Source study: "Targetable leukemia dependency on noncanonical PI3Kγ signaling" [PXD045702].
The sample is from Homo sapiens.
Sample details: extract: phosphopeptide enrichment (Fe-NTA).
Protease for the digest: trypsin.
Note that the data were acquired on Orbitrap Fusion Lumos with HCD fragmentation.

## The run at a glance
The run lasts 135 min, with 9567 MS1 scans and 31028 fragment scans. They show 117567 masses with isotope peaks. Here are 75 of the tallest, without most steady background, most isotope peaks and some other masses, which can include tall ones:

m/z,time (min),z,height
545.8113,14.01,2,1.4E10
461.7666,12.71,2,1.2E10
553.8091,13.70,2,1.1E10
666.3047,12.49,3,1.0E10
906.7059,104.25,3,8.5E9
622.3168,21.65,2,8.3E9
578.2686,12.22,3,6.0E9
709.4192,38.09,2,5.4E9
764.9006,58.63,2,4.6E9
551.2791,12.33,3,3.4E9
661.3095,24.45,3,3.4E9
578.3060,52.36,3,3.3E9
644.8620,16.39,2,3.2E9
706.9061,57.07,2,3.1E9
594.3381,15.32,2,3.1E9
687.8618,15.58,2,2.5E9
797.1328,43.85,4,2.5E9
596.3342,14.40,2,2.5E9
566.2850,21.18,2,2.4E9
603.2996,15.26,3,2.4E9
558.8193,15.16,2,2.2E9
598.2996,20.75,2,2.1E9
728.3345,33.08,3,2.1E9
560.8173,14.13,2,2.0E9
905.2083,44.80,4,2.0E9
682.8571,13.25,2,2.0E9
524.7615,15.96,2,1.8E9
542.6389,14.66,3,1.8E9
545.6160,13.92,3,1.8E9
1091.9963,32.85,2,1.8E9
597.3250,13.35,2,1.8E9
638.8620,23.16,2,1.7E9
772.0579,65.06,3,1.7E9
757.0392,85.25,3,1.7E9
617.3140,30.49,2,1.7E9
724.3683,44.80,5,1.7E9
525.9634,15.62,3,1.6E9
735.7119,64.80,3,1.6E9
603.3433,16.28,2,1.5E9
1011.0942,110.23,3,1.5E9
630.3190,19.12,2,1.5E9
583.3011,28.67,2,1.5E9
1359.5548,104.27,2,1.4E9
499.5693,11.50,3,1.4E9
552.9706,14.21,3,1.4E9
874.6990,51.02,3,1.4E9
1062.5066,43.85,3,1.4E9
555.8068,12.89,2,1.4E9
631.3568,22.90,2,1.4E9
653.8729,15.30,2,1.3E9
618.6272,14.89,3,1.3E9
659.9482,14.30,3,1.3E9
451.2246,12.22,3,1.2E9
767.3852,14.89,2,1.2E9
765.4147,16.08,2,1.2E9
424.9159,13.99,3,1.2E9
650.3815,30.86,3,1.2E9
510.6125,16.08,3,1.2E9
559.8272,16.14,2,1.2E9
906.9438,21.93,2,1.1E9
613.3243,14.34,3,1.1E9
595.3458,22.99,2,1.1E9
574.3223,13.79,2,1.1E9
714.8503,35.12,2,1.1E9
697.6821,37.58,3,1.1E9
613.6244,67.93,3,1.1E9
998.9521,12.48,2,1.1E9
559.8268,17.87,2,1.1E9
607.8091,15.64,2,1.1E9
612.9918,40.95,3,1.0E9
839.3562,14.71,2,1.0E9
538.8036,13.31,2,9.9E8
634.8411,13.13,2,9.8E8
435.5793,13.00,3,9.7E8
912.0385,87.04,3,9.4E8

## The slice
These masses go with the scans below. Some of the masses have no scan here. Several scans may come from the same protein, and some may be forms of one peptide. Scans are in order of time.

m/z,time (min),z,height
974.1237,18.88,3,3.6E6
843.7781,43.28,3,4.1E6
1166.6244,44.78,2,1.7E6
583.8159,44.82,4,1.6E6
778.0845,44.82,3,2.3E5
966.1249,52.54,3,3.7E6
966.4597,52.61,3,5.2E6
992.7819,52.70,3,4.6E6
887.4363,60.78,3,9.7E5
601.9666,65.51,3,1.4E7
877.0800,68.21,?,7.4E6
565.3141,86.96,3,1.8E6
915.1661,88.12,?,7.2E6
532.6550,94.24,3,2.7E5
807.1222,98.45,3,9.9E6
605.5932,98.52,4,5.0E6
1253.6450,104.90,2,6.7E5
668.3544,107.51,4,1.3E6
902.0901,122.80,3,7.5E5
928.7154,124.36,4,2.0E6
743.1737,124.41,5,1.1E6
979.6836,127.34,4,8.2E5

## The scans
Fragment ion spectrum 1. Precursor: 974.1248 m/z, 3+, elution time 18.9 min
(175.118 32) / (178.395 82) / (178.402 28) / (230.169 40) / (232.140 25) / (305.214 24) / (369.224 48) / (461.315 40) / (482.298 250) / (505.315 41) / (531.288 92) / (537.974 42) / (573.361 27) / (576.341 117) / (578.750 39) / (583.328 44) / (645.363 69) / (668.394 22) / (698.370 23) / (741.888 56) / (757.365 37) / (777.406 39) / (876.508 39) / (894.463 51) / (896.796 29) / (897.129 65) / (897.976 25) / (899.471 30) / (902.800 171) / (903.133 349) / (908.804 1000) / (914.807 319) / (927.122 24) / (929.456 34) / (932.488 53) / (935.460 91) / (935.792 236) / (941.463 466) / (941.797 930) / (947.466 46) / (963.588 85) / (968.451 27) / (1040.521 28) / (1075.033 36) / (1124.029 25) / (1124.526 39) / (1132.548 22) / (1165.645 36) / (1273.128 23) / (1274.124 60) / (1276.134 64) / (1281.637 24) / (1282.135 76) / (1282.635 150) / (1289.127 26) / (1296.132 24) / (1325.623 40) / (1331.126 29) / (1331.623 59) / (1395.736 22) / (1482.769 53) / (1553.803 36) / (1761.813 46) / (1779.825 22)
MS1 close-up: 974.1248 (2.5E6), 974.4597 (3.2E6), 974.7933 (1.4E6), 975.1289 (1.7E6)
Annotation: 175.118 y1, 232.140 y2, 531.288 y5, 963.588 y6, 482.298 y6 2+, 1165.645 y8, 583.328 y8 2+, 1395.736 y10, 698.370 y10 2+, 1482.769 y11, 741.888 y11 2+, 1553.803 y12, 777.406 y12 2+, 897.976 y14 2+, 461.315 b1, 576.341 b2, 932.488 y15-H3PO4 2+, 1040.521 y17-H3PO4 2+, 1124.029 y18-H3PO4 2+, 645.363 b3-H3PO4, 578.750 b7-H3PO4 2+, 1296.132 b18-H3PO4 2+, 941.463 parent-H3PO4 3+, 968.451 parent-NH3 3+, 305.214 intact tag, 941.797 parent-H3PO4 3+ iso1, 1124.526 y18-H3PO4 2+ iso1
Proposed peptide: (+304.21)-RDS(+79.97)SES(+79.97)QLASTESDK(+304.21)PTTGR
Chance of being right: 80%
Alternative assignments: (+304.21)-RDS(+79.97)S(+79.97)ESQLASTESDK(+304.21)PTTGR [15%]; (+304.21)-RDSS(+79.97)ES(+79.97)QLASTESDK(+304.21)PTTGR [5%]
Too few site-determining ions to place the modification firmly.
From: Isoform 2 of Protein ARK2N (ARK2N, Q96B23-2) (or a close relative)

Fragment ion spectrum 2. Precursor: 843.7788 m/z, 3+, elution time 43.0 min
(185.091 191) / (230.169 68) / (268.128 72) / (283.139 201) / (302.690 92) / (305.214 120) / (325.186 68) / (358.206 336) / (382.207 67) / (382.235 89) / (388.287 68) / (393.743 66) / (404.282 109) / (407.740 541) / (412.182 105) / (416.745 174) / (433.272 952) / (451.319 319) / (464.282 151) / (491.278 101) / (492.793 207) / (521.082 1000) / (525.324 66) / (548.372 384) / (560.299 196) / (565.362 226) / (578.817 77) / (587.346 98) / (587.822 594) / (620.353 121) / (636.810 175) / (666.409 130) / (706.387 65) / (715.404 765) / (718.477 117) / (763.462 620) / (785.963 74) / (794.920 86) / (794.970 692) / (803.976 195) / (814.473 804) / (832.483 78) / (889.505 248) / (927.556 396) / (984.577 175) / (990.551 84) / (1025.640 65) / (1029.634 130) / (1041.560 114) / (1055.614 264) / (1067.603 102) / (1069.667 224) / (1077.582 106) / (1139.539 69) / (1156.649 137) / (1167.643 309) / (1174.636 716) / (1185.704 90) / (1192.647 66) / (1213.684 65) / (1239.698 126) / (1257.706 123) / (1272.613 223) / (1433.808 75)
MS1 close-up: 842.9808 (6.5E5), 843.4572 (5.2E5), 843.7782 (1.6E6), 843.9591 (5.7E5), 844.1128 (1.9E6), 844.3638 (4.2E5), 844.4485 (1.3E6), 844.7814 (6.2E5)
Annotation: 451.319 y1, 565.362 y2, 666.409 y3, 763.462 y4, 382.235 y4 2+, 1272.613 y9, 636.810 y9 2+, 433.272 b1, 587.346 b3, 715.404 b4, 814.473 b5, 927.556 b6, 984.577 b7, 1055.614 b8, 1257.706 b10, 832.483 y5-H3PO4, 416.745 y5-H3PO4 2+, 889.505 y6-H3PO4, 990.551 y7-H3PO4, 1077.582 y8-H3PO4, 1174.636 y9-H3PO4, 587.822 y9-H3PO4 2+, 1239.698 b10-H2O, 185.091 internal PS, 283.139 internal PGQ, 382.207 internal PGQV, 305.214 intact tag
Proposed peptide: (+304.21)-QPGQVIGATTPSTGS(+79.97)PTNK(+304.21)
Chance of being right: 99%
From: YEATS domain-containing protein 2 (YEATS2, Q9ULM3)

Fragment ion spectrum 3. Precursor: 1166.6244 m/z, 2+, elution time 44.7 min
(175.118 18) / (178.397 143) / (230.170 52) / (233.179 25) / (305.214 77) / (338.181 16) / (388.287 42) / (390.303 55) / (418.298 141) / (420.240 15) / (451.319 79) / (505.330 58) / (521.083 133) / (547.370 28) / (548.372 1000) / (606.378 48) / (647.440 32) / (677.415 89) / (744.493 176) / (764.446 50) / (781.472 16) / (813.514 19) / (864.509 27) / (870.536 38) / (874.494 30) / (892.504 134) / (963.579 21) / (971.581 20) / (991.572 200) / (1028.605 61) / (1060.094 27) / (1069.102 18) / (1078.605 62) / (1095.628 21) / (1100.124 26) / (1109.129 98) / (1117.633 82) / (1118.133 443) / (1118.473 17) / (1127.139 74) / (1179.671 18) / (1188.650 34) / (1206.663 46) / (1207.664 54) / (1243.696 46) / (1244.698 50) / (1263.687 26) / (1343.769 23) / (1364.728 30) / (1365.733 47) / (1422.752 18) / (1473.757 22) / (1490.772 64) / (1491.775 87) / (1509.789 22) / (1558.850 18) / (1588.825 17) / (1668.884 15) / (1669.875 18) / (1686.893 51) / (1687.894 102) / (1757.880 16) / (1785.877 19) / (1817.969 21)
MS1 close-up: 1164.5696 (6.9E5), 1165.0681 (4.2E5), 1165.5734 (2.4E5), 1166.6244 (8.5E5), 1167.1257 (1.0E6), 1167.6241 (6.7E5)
Annotation: 451.319 y1, 548.372 y2, 647.440 y3, 744.493 y4, 418.298 b1, 505.330 b2, 606.378 b3, 677.415 b4, 764.446 b5, 892.504 b6, 991.572 b7, 1078.605 b8, 1206.663 b9, 1263.687 b10, 1364.728 b11, 813.514 y5-H3PO4, 870.536 y6-H3PO4, 971.581 y7-H3PO4, 1028.605 y8-H3PO4, 1243.696 y10-H3PO4, 874.494 b6-H2O, 1188.650 b9-H2O, 1490.772 b13-H3PO4, 1686.893 b15-H3PO4, 390.303 a1, 864.509 a6, 963.579 a7, 1117.633 parent-H3PO4 2+, 305.214 intact tag, 1207.664 b9 iso1, 1244.698 y10-H3PO4 iso1, 1365.733 b11 iso1, 1491.775 b13-H3PO4 iso1, 1687.894 b15-H3PO4 iso1
Proposed peptide: (+304.21)-ISTASQVSQGTGS(+79.97)PVPK(+304.21)
Chance of being right: 99%
From: YEATS domain-containing protein 2 (YEATS2, Q9ULM3)

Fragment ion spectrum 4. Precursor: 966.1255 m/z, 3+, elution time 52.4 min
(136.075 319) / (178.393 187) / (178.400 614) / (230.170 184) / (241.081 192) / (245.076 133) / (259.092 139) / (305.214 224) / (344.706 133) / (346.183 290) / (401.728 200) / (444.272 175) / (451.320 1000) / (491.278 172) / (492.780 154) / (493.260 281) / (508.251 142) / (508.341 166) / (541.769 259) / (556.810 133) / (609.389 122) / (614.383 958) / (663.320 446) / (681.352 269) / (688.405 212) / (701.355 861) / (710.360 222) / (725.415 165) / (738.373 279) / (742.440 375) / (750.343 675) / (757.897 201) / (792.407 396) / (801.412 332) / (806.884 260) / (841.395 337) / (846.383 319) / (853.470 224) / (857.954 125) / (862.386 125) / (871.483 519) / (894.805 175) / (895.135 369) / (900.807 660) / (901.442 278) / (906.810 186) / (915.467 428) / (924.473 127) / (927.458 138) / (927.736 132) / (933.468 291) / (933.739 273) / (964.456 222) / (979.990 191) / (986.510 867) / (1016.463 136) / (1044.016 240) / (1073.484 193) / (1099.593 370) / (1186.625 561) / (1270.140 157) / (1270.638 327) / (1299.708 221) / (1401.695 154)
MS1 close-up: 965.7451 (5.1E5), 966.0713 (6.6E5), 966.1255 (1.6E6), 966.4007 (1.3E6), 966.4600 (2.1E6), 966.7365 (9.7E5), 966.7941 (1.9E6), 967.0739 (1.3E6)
Annotation: 451.320 y1, 614.383 y2, 742.440 y3, 871.483 y4, 986.510 y5, 1099.593 y6, 1186.625 y7, 1299.708 y8, 725.415 y3-NH3, 853.470 y4-H2O, 688.405 b4-H3PO4, 344.706 b4-H3PO4 2+, 401.728 b5-H3PO4 2+, 541.769 b7-H3PO4 2+, 750.343 b12-H3PO4 2+, 806.884 b13-H3PO4 2+, 964.456 b16-H3PO4 2+, 933.468 parent-H3PO4 3+, 245.076 internal DE, 136.075 immonium Y, 305.214 intact tag
Proposed peptide: (+304.21)-RTGS(+79.97)NIS(+79.97)GASSDISLDEQYK(+304.21)
Chance of being right: 75%
Alternative assignments: (+304.21)-RT(+79.97)GSNIS(+79.97)GASSDISLDEQYK(+304.21) [10%]; (+304.21)-RTGS(+79.97)NISGASS(+79.97)DISLDEQYK(+304.21) [5%]; (+304.21)-RTGS(+79.97)NISGAS(+79.97)SDISLDEQYK(+304.21) [5%]
Too few site-determining ions to place the modification firmly.
From: Oxysterol-binding protein 1 (OSBP, P22059)

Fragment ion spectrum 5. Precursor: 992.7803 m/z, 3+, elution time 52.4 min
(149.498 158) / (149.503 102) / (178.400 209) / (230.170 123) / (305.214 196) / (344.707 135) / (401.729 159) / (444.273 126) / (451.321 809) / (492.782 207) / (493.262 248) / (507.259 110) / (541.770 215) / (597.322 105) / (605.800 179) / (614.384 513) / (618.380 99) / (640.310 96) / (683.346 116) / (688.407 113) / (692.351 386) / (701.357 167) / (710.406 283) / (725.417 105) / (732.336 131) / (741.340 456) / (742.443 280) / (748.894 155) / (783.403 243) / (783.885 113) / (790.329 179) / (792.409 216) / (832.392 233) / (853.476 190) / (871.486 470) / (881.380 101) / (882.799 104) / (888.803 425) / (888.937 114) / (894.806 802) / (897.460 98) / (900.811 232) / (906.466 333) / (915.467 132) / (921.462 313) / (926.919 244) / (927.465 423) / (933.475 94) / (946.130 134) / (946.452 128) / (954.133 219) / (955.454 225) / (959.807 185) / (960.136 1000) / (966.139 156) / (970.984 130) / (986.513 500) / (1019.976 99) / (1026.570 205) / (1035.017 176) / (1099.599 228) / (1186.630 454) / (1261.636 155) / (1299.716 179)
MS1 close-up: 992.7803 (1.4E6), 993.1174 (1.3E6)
Annotation: 451.321 y1, 614.384 y2, 742.443 y3, 871.486 y4, 986.513 y5, 1099.599 y6, 1186.630 y7, 1299.716 y8, 507.259 b6 2+, 725.417 y3-NH3, 853.476 y4-H2O, 688.407 b4-H3PO4, 344.707 b4-H3PO4 2+, 401.729 b5-H3PO4 2+, 541.770 b7-H3PO4 2+, 605.800 b9-H3PO4 2+, 790.329 b12-H3PO4 2+, 305.214 intact tag
Proposed peptide: (+304.21)-RTGS(+79.97)NIS(+79.97)GASS(+79.97)DISLDEQYK(+304.21)
Chance of being right: 40%
Alternative assignments: (+304.21)-RTGS(+79.97)NIS(+79.97)GAS(+79.97)SDISLDEQYK(+304.21) [40%]; (+304.21)-RT(+79.97)GSNIS(+79.97)GASS(+79.97)DISLDEQYK(+304.21) [5%]; (+304.21)-RT(+79.97)GSNIS(+79.97)GAS(+79.97)SDISLDEQYK(+304.21) [5%]
Too few site-determining ions to place the modification firmly.
From: Oxysterol-binding protein 1 (OSBP, P22059)

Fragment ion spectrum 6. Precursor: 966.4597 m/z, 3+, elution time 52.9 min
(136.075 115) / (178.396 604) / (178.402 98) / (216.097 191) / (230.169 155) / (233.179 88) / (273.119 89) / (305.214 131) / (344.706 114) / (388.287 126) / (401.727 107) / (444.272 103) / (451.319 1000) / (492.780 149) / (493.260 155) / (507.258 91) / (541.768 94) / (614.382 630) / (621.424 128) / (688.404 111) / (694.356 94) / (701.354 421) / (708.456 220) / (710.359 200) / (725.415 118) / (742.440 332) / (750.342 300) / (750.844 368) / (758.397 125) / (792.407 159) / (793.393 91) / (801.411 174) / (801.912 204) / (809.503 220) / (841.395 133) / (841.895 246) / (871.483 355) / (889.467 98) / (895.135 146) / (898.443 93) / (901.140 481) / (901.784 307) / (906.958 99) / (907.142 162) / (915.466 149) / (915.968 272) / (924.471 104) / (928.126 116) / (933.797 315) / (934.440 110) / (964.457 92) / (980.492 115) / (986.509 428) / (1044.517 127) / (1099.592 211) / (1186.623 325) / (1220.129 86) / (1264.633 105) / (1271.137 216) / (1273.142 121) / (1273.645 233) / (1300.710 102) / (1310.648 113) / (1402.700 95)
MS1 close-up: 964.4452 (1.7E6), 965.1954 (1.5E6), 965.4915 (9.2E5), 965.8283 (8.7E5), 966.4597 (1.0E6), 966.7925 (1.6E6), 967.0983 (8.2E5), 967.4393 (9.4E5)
Annotation: 451.319 y1, 614.382 y2, 742.440 y3, 871.483 y4, 986.509 y5, 1099.592 y6, 1186.623 y7, 507.258 b6 2+, 725.415 y3-NH3, 688.404 b4-H3PO4, 344.706 b4-H3PO4 2+, 401.727 b5-H3PO4 2+, 541.768 b7-H3PO4 2+, 750.342 b12-H3PO4 2+, 964.457 b16-H3PO4 2+, 216.097 internal GAS, 136.075 immonium Y, 305.214 intact tag, 750.844 b12-H3PO4 2+ iso1
Proposed peptide: (+304.21)-RTGS(+79.97)NIS(+79.97)GASSDISLDEQYK(+304.21) picked at isotope +1
Chance of being right: 70%
Alternative assignments: (+304.21)-RT(+79.97)GSNIS(+79.97)GASSDISLDEQYK(+304.21) picked at isotope +1 [15%]
Too few site-determining ions to place the modification firmly.
From: Oxysterol-binding protein 1 (OSBP, P22059)

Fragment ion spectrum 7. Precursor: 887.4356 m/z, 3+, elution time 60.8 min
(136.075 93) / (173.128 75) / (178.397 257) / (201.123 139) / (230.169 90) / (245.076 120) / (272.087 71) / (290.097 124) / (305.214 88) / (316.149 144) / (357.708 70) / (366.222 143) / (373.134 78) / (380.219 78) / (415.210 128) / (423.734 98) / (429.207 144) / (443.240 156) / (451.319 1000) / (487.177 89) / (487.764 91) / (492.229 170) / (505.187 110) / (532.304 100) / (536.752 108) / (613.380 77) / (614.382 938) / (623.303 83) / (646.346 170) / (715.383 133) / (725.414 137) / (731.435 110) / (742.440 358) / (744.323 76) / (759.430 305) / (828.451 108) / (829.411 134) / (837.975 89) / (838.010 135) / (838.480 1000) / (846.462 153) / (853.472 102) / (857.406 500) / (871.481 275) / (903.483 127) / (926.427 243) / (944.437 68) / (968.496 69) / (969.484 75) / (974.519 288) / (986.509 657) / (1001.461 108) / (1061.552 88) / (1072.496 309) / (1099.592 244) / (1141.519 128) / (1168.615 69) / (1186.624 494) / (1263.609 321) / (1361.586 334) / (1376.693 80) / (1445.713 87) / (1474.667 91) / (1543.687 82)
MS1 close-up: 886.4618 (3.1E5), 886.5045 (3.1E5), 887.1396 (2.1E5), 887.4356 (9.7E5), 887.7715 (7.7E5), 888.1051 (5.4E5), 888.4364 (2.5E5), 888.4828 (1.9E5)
Annotation: 451.319 y1, 614.382 y2, 742.440 y3, 871.481 y4, 986.509 y5, 1099.592 y6, 1186.624 y7, 744.323 b4, 857.406 b5, 944.437 b6, 1001.461 b7, 1072.496 b8, 1361.586 b11, 1474.667 b12, 725.414 y3-NH3, 853.472 y4-H2O, 968.496 y5-H2O, 969.484 y5-NH3, 1168.615 y7-H2O, 532.304 b3-H3PO4, 646.346 b4-H3PO4, 759.430 b5-H3PO4, 846.462 b6-H3PO4, 926.427 b6-H2O, 903.483 b7-H3PO4, 974.519 b8-H3PO4, 1061.552 b9-H3PO4, 1141.519 b9-H2O, 1263.609 b11-H3PO4, 1376.693 b12-H3PO4, 1543.687 b13-H2O, 829.411 a5, 173.128 internal IS-CO, 201.123 internal IS, 245.076 internal DE, 272.087 internal SSD-H2O, 290.097 internal SSD, 316.149 internal SDI, 373.134 internal DEQ, 136.075 immonium Y, 305.214 intact tag
Proposed peptide: (+304.21)-TGS(+79.97)NISGASSDISLDEQYK(+304.21)
Chance of being right: 75%
Alternative assignments: (+304.21)-T(+79.97)GSNISGASSDISLDEQYK(+304.21) [25%]
Too few site-determining ions to place the modification firmly.
From: Oxysterol-binding protein 1 (OSBP, P22059)

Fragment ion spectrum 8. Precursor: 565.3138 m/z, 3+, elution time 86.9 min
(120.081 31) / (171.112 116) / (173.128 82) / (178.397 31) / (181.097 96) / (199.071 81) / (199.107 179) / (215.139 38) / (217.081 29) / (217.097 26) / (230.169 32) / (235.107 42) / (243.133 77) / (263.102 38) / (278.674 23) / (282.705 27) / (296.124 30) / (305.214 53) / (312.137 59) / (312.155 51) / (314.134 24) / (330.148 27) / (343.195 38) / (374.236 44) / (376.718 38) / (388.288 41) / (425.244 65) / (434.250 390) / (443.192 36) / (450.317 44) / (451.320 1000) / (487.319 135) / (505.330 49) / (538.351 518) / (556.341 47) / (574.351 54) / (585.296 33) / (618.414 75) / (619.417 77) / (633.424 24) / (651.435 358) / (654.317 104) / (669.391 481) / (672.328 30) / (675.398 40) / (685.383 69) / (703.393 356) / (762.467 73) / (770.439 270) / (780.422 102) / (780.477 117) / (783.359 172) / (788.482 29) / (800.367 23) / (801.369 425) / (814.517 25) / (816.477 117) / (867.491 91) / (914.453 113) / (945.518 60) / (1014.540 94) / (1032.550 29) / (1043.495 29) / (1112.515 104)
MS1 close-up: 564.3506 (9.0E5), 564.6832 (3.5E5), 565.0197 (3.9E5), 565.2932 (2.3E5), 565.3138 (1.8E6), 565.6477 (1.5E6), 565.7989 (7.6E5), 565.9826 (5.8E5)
Annotation: 451.320 y1, 282.705 y2 2+, 651.435 y3, 780.477 y4, 585.296 b2, 672.328 b3, 801.369 b4, 914.453 b5, 1043.495 b6, 633.424 y3-H2O, 762.467 y4-H2O, 487.319 b2-H3PO4, 574.351 b3-H3PO4, 654.317 b3-H2O, 703.393 b4-H3PO4, 783.359 b4-H2O, 816.477 b5-H3PO4, 945.518 b6-H3PO4, 1032.550 b7-H3PO4, 1112.515 b7-H2O, 199.071 internal SE-H2O, 215.139 internal EL-CO, 217.081 internal SE, 243.133 internal EL, 305.214 intact tag
Proposed peptide: (+304.21)-S(+79.97)LSELESLK(+304.21)
Chance of being right: 95%
From: Oxysterol-binding protein 1 (OSBP, P22059)

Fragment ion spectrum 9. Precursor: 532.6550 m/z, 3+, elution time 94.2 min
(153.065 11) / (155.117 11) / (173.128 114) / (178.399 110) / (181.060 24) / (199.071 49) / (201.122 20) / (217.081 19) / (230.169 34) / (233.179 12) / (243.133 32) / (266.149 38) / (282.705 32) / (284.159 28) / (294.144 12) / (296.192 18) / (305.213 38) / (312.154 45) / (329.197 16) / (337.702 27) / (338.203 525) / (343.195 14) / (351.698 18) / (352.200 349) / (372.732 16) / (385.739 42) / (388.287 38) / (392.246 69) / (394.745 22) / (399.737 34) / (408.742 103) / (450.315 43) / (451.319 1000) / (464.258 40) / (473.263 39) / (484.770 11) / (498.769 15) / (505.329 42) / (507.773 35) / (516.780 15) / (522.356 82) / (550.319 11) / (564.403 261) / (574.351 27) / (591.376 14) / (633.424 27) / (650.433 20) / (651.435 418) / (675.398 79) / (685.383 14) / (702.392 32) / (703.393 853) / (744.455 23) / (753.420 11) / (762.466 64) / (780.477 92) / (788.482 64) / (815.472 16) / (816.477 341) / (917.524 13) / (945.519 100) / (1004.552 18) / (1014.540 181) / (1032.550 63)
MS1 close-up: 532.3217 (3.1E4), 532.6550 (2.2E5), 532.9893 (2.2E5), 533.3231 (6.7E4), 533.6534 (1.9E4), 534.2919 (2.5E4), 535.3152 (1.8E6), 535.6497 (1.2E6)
Compared with scan 8, this peptide measures about 97.98 Da lighter. The peaks in common include that scan's y1, y2 2+, y3 and y4. Shifted by that mass: that scan's b3 to 574.351, b4 to 703.393, b5 to 816.477, b6 to 945.519.
Annotation: 451.319 y1, 564.403 y2, 282.705 y2 2+, 651.435 y3, 780.477 y4, 392.246 b1, 505.329 b2, 574.351 b3, 703.393 b4, 816.477 b5, 945.519 b6, 1032.550 b7, 633.424 y3-H2O, 762.466 y4-H2O, 685.383 b4-H2O, 1014.540 b7-H2O, 675.398 a4, 788.482 a5, 917.524 a6, 1004.552 a7, 173.128 internal SL-CO, 181.060 internal S(-18.01)E-H2O, 199.071 internal S(-18.01)E, 201.122 internal SL, 217.081 internal ES, 243.133 internal EL, 294.144 internal LS(-18.01)E-H2O, 312.154 internal LS(-18.01)E, 305.213 intact tag
Proposed peptide: (+304.21)-SLS(-18.01)ELESLK(+304.21)
Chance of being right: 85%
From: Oxysterol-binding protein 1 (OSBP, P22059)

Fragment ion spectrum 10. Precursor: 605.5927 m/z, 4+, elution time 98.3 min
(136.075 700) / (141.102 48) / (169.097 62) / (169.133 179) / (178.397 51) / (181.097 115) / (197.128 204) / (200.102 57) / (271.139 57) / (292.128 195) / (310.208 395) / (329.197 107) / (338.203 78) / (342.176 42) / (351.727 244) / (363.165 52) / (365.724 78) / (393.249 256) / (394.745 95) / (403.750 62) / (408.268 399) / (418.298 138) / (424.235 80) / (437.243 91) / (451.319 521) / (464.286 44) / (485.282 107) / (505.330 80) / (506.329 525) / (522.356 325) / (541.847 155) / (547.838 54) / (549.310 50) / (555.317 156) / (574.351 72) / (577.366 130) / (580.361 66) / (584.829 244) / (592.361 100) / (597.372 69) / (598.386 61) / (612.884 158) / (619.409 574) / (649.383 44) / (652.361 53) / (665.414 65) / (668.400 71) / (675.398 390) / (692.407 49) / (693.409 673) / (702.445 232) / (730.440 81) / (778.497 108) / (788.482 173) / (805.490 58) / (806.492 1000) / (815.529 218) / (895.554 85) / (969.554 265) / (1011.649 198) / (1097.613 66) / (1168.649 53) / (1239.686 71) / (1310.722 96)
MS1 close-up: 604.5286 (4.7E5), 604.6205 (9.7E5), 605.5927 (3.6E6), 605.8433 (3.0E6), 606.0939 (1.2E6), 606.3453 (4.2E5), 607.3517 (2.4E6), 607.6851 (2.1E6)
Annotation: 451.319 y1, 522.356 y2, 619.409 y3, 310.208 y3 2+, 555.317 y7 2+, 418.298 b1, 505.330 b2, 592.361 b3, 693.409 b4, 806.492 b5, 969.554 b6, 1097.613 b7, 1168.649 b8, 1239.686 b9, 1310.722 b10, 702.445 y4-H3PO4, 351.727 y4-H3PO4 2+, 815.529 y5-H3PO4, 408.268 y5-H3PO4 2+, 1011.649 y7-H3PO4, 506.329 y7-H3PO4 2+, 541.847 y8-H3PO4 2+, 577.366 y9-H3PO4 2+, 612.884 y10-H3PO4 2+, 574.351 b3-H2O, 675.398 b4-H2O, 788.482 b5-H2O, 665.414 a4, 778.497 a5, 141.102 internal AP-CO, 169.097 internal AP, 169.133 internal PV-CO, 197.128 internal PV, 200.102 internal QA, 271.139 internal QAA, 292.128 internal YQ, 342.176 internal QAAA, 363.165 internal YQA, 136.075 immonium Y
Proposed peptide: (+304.21)-ISSTLYQAAAPVLT(+79.97)PAK(+304.21)
Chance of being right: 99%
From: Dolichyl-diphosphooligosaccharide--protein glycosyltransferase subunit KCP2 (KRTCAP2, Q8N6L1)

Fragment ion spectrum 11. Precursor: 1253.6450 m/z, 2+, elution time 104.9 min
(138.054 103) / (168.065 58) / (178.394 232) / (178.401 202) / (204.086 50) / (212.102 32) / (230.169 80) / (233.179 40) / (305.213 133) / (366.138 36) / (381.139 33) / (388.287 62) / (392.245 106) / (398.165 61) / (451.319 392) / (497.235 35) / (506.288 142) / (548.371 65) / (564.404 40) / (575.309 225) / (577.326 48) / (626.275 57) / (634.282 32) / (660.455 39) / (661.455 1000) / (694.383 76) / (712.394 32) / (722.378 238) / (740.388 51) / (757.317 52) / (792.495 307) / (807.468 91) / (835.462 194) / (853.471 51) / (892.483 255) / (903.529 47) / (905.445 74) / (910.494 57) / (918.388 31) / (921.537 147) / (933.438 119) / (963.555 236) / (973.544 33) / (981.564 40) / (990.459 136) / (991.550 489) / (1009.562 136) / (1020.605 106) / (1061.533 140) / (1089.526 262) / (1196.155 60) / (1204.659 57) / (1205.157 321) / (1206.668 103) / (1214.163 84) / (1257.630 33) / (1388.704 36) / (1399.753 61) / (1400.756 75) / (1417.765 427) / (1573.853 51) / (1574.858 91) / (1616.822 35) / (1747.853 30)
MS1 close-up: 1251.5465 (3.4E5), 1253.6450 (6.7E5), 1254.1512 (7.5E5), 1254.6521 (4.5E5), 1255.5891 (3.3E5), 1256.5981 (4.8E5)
Annotation: 451.319 y1, 564.404 y2, 661.455 y3, 792.495 y4, 921.537 y5, 1020.605 y6, 1206.668 y8, 1417.765 y10, 1573.853 y12, 392.245 b1, 506.288 b2, 933.438 b5, 990.459 b6, 1089.526 b7, 903.529 y5-H2O, 1399.753 y10-H2O, 575.309 b3-H3PO4, 722.378 b4-H3PO4, 835.462 b5-H3PO4, 892.483 b6-H3PO4, 991.550 b7-H3PO4, 1388.704 b11-H3PO4, 1616.822 b13-H3PO4, 1747.853 b14-H3PO4, 905.445 a5, 1061.533 a7, 1204.659 parent-H3PO4 2+, 212.102 internal PN, 398.165 internal PNGE, 497.235 internal PNGEV, 626.275 internal PNGEVE, 305.213 intact tag, 1400.756 y10-H2O iso1, 1574.858 y12 iso1
Proposed peptide: (+304.21)-SNS(+79.97)FIGVPNGEVEMPLK(+304.21)
Chance of being right: 99%
From: Tudor domain-containing protein 3 (TDRD3, Q9H7E2)

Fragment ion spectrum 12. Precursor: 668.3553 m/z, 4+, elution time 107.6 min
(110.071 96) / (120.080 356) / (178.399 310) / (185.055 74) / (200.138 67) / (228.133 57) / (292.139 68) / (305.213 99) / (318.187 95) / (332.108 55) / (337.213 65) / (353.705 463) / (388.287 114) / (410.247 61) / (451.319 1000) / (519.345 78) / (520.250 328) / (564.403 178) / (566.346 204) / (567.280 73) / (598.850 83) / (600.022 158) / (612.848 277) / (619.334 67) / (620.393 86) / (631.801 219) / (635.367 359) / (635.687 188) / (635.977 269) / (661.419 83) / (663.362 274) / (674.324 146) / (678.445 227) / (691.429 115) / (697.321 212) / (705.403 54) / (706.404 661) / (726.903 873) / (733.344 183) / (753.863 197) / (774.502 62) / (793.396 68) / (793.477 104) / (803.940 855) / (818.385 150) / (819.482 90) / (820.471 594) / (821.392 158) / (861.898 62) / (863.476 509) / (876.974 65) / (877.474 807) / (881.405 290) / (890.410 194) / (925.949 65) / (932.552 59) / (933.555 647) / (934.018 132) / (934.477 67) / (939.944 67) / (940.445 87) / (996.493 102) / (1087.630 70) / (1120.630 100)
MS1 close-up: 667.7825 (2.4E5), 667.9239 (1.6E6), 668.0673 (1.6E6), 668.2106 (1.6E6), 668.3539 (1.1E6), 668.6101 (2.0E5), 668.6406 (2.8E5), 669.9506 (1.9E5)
Annotation: 451.319 y1, 566.346 y2, 733.344 y3, 519.345 b2, 620.393 b3, 691.429 b4, 820.471 b5, 933.555 b6, 1087.630 b8, 612.848 b9 2+, 726.903 b11 2+, 803.940 b13 2+, 877.474 b14 2+, 934.018 b15 2+, 635.367 y3-H3PO4, 318.187 y3-H3PO4 2+, 706.404 y4-H3PO4, 353.705 y4-H3PO4 2+, 819.482 y5-H3PO4, 410.247 y5-H3PO4 2+, 1120.630 y8-H3PO4, 876.974 y14-H3PO4 2+, 292.139 internal PGH, 520.250 internal PGHLD, 110.071 immonium H, 120.080 immonium F, 305.213 intact tag
Proposed peptide: (+304.21)-TITAEIPGHLDPGFLAS(+79.97)DK(+304.21)
Chance of being right: 99%
From: Isoform 2 of Protein ARK2N (ARK2N, Q96B23-2)

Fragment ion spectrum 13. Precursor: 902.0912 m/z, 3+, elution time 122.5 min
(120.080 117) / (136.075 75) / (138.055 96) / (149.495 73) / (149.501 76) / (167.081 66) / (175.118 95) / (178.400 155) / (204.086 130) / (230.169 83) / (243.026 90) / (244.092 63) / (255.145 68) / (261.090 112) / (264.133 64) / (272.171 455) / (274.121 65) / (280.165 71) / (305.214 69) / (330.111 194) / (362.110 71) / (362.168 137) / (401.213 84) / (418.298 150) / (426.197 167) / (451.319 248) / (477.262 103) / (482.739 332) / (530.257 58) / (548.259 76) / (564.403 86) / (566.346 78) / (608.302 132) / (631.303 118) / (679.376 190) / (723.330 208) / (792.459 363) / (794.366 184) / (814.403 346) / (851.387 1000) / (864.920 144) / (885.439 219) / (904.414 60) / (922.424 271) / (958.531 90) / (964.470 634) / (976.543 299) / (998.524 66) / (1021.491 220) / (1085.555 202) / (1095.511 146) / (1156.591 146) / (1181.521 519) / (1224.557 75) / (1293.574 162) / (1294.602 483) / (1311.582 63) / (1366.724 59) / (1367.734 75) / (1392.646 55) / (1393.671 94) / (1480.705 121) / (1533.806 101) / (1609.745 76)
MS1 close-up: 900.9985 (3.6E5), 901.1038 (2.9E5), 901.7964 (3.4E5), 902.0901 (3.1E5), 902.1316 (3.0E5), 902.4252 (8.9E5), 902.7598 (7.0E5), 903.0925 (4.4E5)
Annotation: 175.118 y1, 272.171 y2, 401.213 y3, 530.257 y4, 631.303 y5, 794.366 y6, 922.424 y7, 1021.491 y8, 1181.521 y9, 1294.602 y10, 1393.671 y11, 1480.705 y12, 1609.745 y13, 477.262 b2, 608.302 b3, 723.330 b4, 851.387 b5, 964.470 b6, 1095.511 b7, 1224.557 b8, 1311.582 b9, 255.145 y2-NH3, 904.414 y7-H2O, 1293.574 b9-H2O, 1392.646 b10-H2O, 244.092 internal DQ, 261.090 internal ME, 274.121 internal LC(+57.02), 136.075 immonium Y, 305.214 intact tag
Proposed peptide: (+304.21)-GDMDQIMESVLC(+57.02)VQYTEEPR
Chance of being right: 99%
From: DnaJ homolog subfamily C member 9 (DNAJC9, Q8WXX5)

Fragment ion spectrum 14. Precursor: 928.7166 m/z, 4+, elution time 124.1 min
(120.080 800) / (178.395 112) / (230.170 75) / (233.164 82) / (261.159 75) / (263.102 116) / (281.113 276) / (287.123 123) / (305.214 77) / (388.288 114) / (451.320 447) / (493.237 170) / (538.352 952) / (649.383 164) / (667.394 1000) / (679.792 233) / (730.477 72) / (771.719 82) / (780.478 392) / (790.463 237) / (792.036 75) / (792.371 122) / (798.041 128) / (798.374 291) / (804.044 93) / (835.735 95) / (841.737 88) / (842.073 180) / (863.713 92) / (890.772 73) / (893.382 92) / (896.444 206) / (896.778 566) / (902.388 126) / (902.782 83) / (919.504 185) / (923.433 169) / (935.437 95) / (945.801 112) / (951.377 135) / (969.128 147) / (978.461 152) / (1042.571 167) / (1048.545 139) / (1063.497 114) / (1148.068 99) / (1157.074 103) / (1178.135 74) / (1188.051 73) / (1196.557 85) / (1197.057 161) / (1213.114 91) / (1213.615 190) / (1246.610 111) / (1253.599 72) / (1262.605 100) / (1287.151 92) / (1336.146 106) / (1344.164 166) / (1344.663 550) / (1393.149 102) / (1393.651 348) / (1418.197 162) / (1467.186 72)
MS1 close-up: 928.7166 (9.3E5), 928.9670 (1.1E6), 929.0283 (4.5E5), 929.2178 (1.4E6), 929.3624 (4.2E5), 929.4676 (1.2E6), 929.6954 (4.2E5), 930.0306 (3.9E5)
Annotation: 451.320 y1, 538.352 y2, 667.394 y3, 780.478 y4, 1042.571 y6, 493.237 b5 2+, 679.792 b8 2+, 935.437 b13 2+, 804.044 b19 3+, 841.737 b20 3+, 1393.149 b22 2+, 649.383 y3-H2O, 1196.557 b19-H2O 2+, 1197.057 b19-NH3 2+, 1213.114 b20-H3PO4 2+, 1253.599 b20-NH3 2+, 1344.164 b22-H3PO4 2+, 233.164 internal LF-CO, 261.159 internal LF, 263.102 internal FD, 120.080 immonium F, 305.214 intact tag, 842.073 b20 3+ iso1, 1213.615 b20-H3PO4 2+ iso1
Proposed peptide: (+304.21)-IRS(+79.97)EDEEDLGNARPSAPSTLFDFLESK(+304.21)
Chance of being right: 90%
From: Tudor domain-containing protein 3 (TDRD3, Q9H7E2)

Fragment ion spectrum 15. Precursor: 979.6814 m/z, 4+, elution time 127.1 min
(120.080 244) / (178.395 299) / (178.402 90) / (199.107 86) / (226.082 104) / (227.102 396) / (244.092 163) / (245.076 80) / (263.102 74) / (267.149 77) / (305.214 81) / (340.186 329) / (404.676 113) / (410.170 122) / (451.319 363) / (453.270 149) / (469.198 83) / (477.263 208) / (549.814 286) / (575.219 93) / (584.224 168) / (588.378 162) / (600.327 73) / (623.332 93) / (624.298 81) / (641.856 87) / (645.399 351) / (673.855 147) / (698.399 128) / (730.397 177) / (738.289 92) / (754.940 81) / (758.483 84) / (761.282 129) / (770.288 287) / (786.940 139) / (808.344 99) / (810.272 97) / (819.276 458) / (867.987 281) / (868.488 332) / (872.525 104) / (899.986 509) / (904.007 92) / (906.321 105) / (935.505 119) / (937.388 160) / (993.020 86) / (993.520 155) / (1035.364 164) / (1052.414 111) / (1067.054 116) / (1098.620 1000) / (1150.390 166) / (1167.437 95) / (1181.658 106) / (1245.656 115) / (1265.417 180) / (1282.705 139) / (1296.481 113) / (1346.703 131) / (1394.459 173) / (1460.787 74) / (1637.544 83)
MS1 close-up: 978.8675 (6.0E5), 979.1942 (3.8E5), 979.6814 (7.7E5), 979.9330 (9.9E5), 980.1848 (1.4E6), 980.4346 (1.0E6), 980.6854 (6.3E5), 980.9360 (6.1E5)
Annotation: 451.319 y1, 588.378 y2, 645.399 y3, 758.483 y4, 872.525 y5, 1098.620 y7, 549.814 y7 2+, 1245.656 y8, 623.332 y8 2+, 1346.703 y9, 673.855 y9 2+, 730.397 y10 2+, 786.940 y11 2+, 899.986 y13 2+, 600.327 y13 3+, 935.505 y14 2+, 993.020 y15 2+, 477.263 b2, 624.298 b3, 906.321 b5, 1035.364 b6, 1150.390 b7, 1265.417 b8, 1394.459 b9, 1637.544 b11, 1181.658 y8-CH4SO, 1282.705 y9-CH4SO, 641.856 y9-CH4SO 2+, 698.399 y10-CH4SO 2+, 754.940 y11-CH4SO 2+, 867.987 y13-CH4SO 2+, 808.344 b5-H3PO4, 937.388 b6-H3PO4, 1052.414 b7-H3PO4, 1167.437 b8-H3PO4, 1296.481 b9-H3PO4, 199.107 internal PE-CO, 226.082 internal EN-H2O, 227.102 internal PE, 244.092 internal EN, 245.076 internal DE, 263.102 internal FD, 340.186 internal PEI, 410.170 internal FFD, 453.270 internal PEII, 120.080 immonium F, 305.214 intact tag, 868.488 y13-CH4SO 2+ iso1, 993.520 y15 2+ iso1
Proposed peptide: (+304.21)-GDM(+15.99)S(+79.97)DEDDENEFFDAPEIITM(+15.99)PENLGHK(+304.21)
Chance of being right: 99%
From: Oxysterol-binding protein 1 (OSBP, P22059)

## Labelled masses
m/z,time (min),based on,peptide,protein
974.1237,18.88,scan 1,(+304.21)-RDS(+79.97)SES(+79.97)QLASTESDK(+304.21)PTTGR (site uncertain),ARK2N (or a close relative)
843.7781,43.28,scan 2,(+304.21)-QPGQVIGATTPSTGS(+79.97)PTNK(+304.21),YEATS2
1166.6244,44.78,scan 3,(+304.21)-ISTASQVSQGTGS(+79.97)PVPK(+304.21),YEATS2
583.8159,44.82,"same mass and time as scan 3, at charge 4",(+304.21)-ISTASQVSQGTGS(+79.97)PVPK(+304.21),YEATS2
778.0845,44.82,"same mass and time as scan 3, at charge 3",(+304.21)-ISTASQVSQGTGS(+79.97)PVPK(+304.21),YEATS2
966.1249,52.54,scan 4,(+304.21)-RTGS(+79.97)NIS(+79.97)GASSDISLDEQYK(+304.21) (site uncertain),OSBP
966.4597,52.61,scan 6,(+304.21)-RTGS(+79.97)NIS(+79.97)GASSDISLDEQYK(+304.21) picked at isotope +1 (site uncertain),OSBP
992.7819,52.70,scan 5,(+304.21)-RTGS(+79.97)NIS(+79.97)GASS(+79.97)DISLDEQYK(+304.21) (site uncertain),OSBP
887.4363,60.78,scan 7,(+304.21)-TGS(+79.97)NISGASSDISLDEQYK(+304.21) (site uncertain),OSBP
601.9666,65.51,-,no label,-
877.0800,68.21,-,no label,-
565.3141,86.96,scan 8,(+304.21)-S(+79.97)LSELESLK(+304.21),OSBP
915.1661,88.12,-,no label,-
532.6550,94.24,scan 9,(+304.21)-SLS(-18.01)ELESLK(+304.21),OSBP
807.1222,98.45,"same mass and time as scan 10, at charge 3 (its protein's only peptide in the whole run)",(+304.21)-ISSTLYQAAAPVLT(+79.97)PAK(+304.21),KRTCAP2 (rests on one peptide)
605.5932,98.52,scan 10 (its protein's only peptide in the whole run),(+304.21)-ISSTLYQAAAPVLT(+79.97)PAK(+304.21),KRTCAP2 (rests on one peptide)
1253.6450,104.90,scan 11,(+304.21)-SNS(+79.97)FIGVPNGEVEMPLK(+304.21),TDRD3
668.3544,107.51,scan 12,(+304.21)-TITAEIPGHLDPGFLAS(+79.97)DK(+304.21),ARK2N
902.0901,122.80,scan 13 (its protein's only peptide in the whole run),(+304.21)-GDMDQIMESVLC(+57.02)VQYTEEPR,DNAJC9 (rests on one peptide)
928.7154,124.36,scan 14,(+304.21)-IRS(+79.97)EDEEDLGNARPSAPSTLFDFLESK(+304.21),TDRD3
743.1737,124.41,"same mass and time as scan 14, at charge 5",(+304.21)-IRS(+79.97)EDEEDLGNARPSAPSTLFDFLESK(+304.21),TDRD3
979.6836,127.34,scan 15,(+304.21)-GDM(+15.99)S(+79.97)DEDDENEFFDAPEIITM(+15.99)PENLGHK(+304.21),OSBP

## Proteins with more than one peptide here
- Scans 1 and 12: 2 peptides of Isoform 2 of Protein ARK2N (ARK2N, Q96B23-2). These scans cover residues 64-83 and 232-250 of its 343 residues. 1 of the peptides could also come from a close relative.
- Scans 2 and 3: 2 peptides of YEATS domain-containing protein 2 (YEATS2, Q9ULM3). These scans cover residues 505-540 of its 1422 residues.
- Scans 4, 5, 6, 7, 8, 9 and 15: 4 peptides of Oxysterol-binding protein 1 (OSBP, P22059). These scans cover residues 238-246 and 348-395 of its 807 residues.
- Scans 11 and 14: 2 peptides of Tudor domain-containing protein 3 (TDRD3, Q9H7E2). These scans cover residues 254-280 and 487-503 of its 651 residues.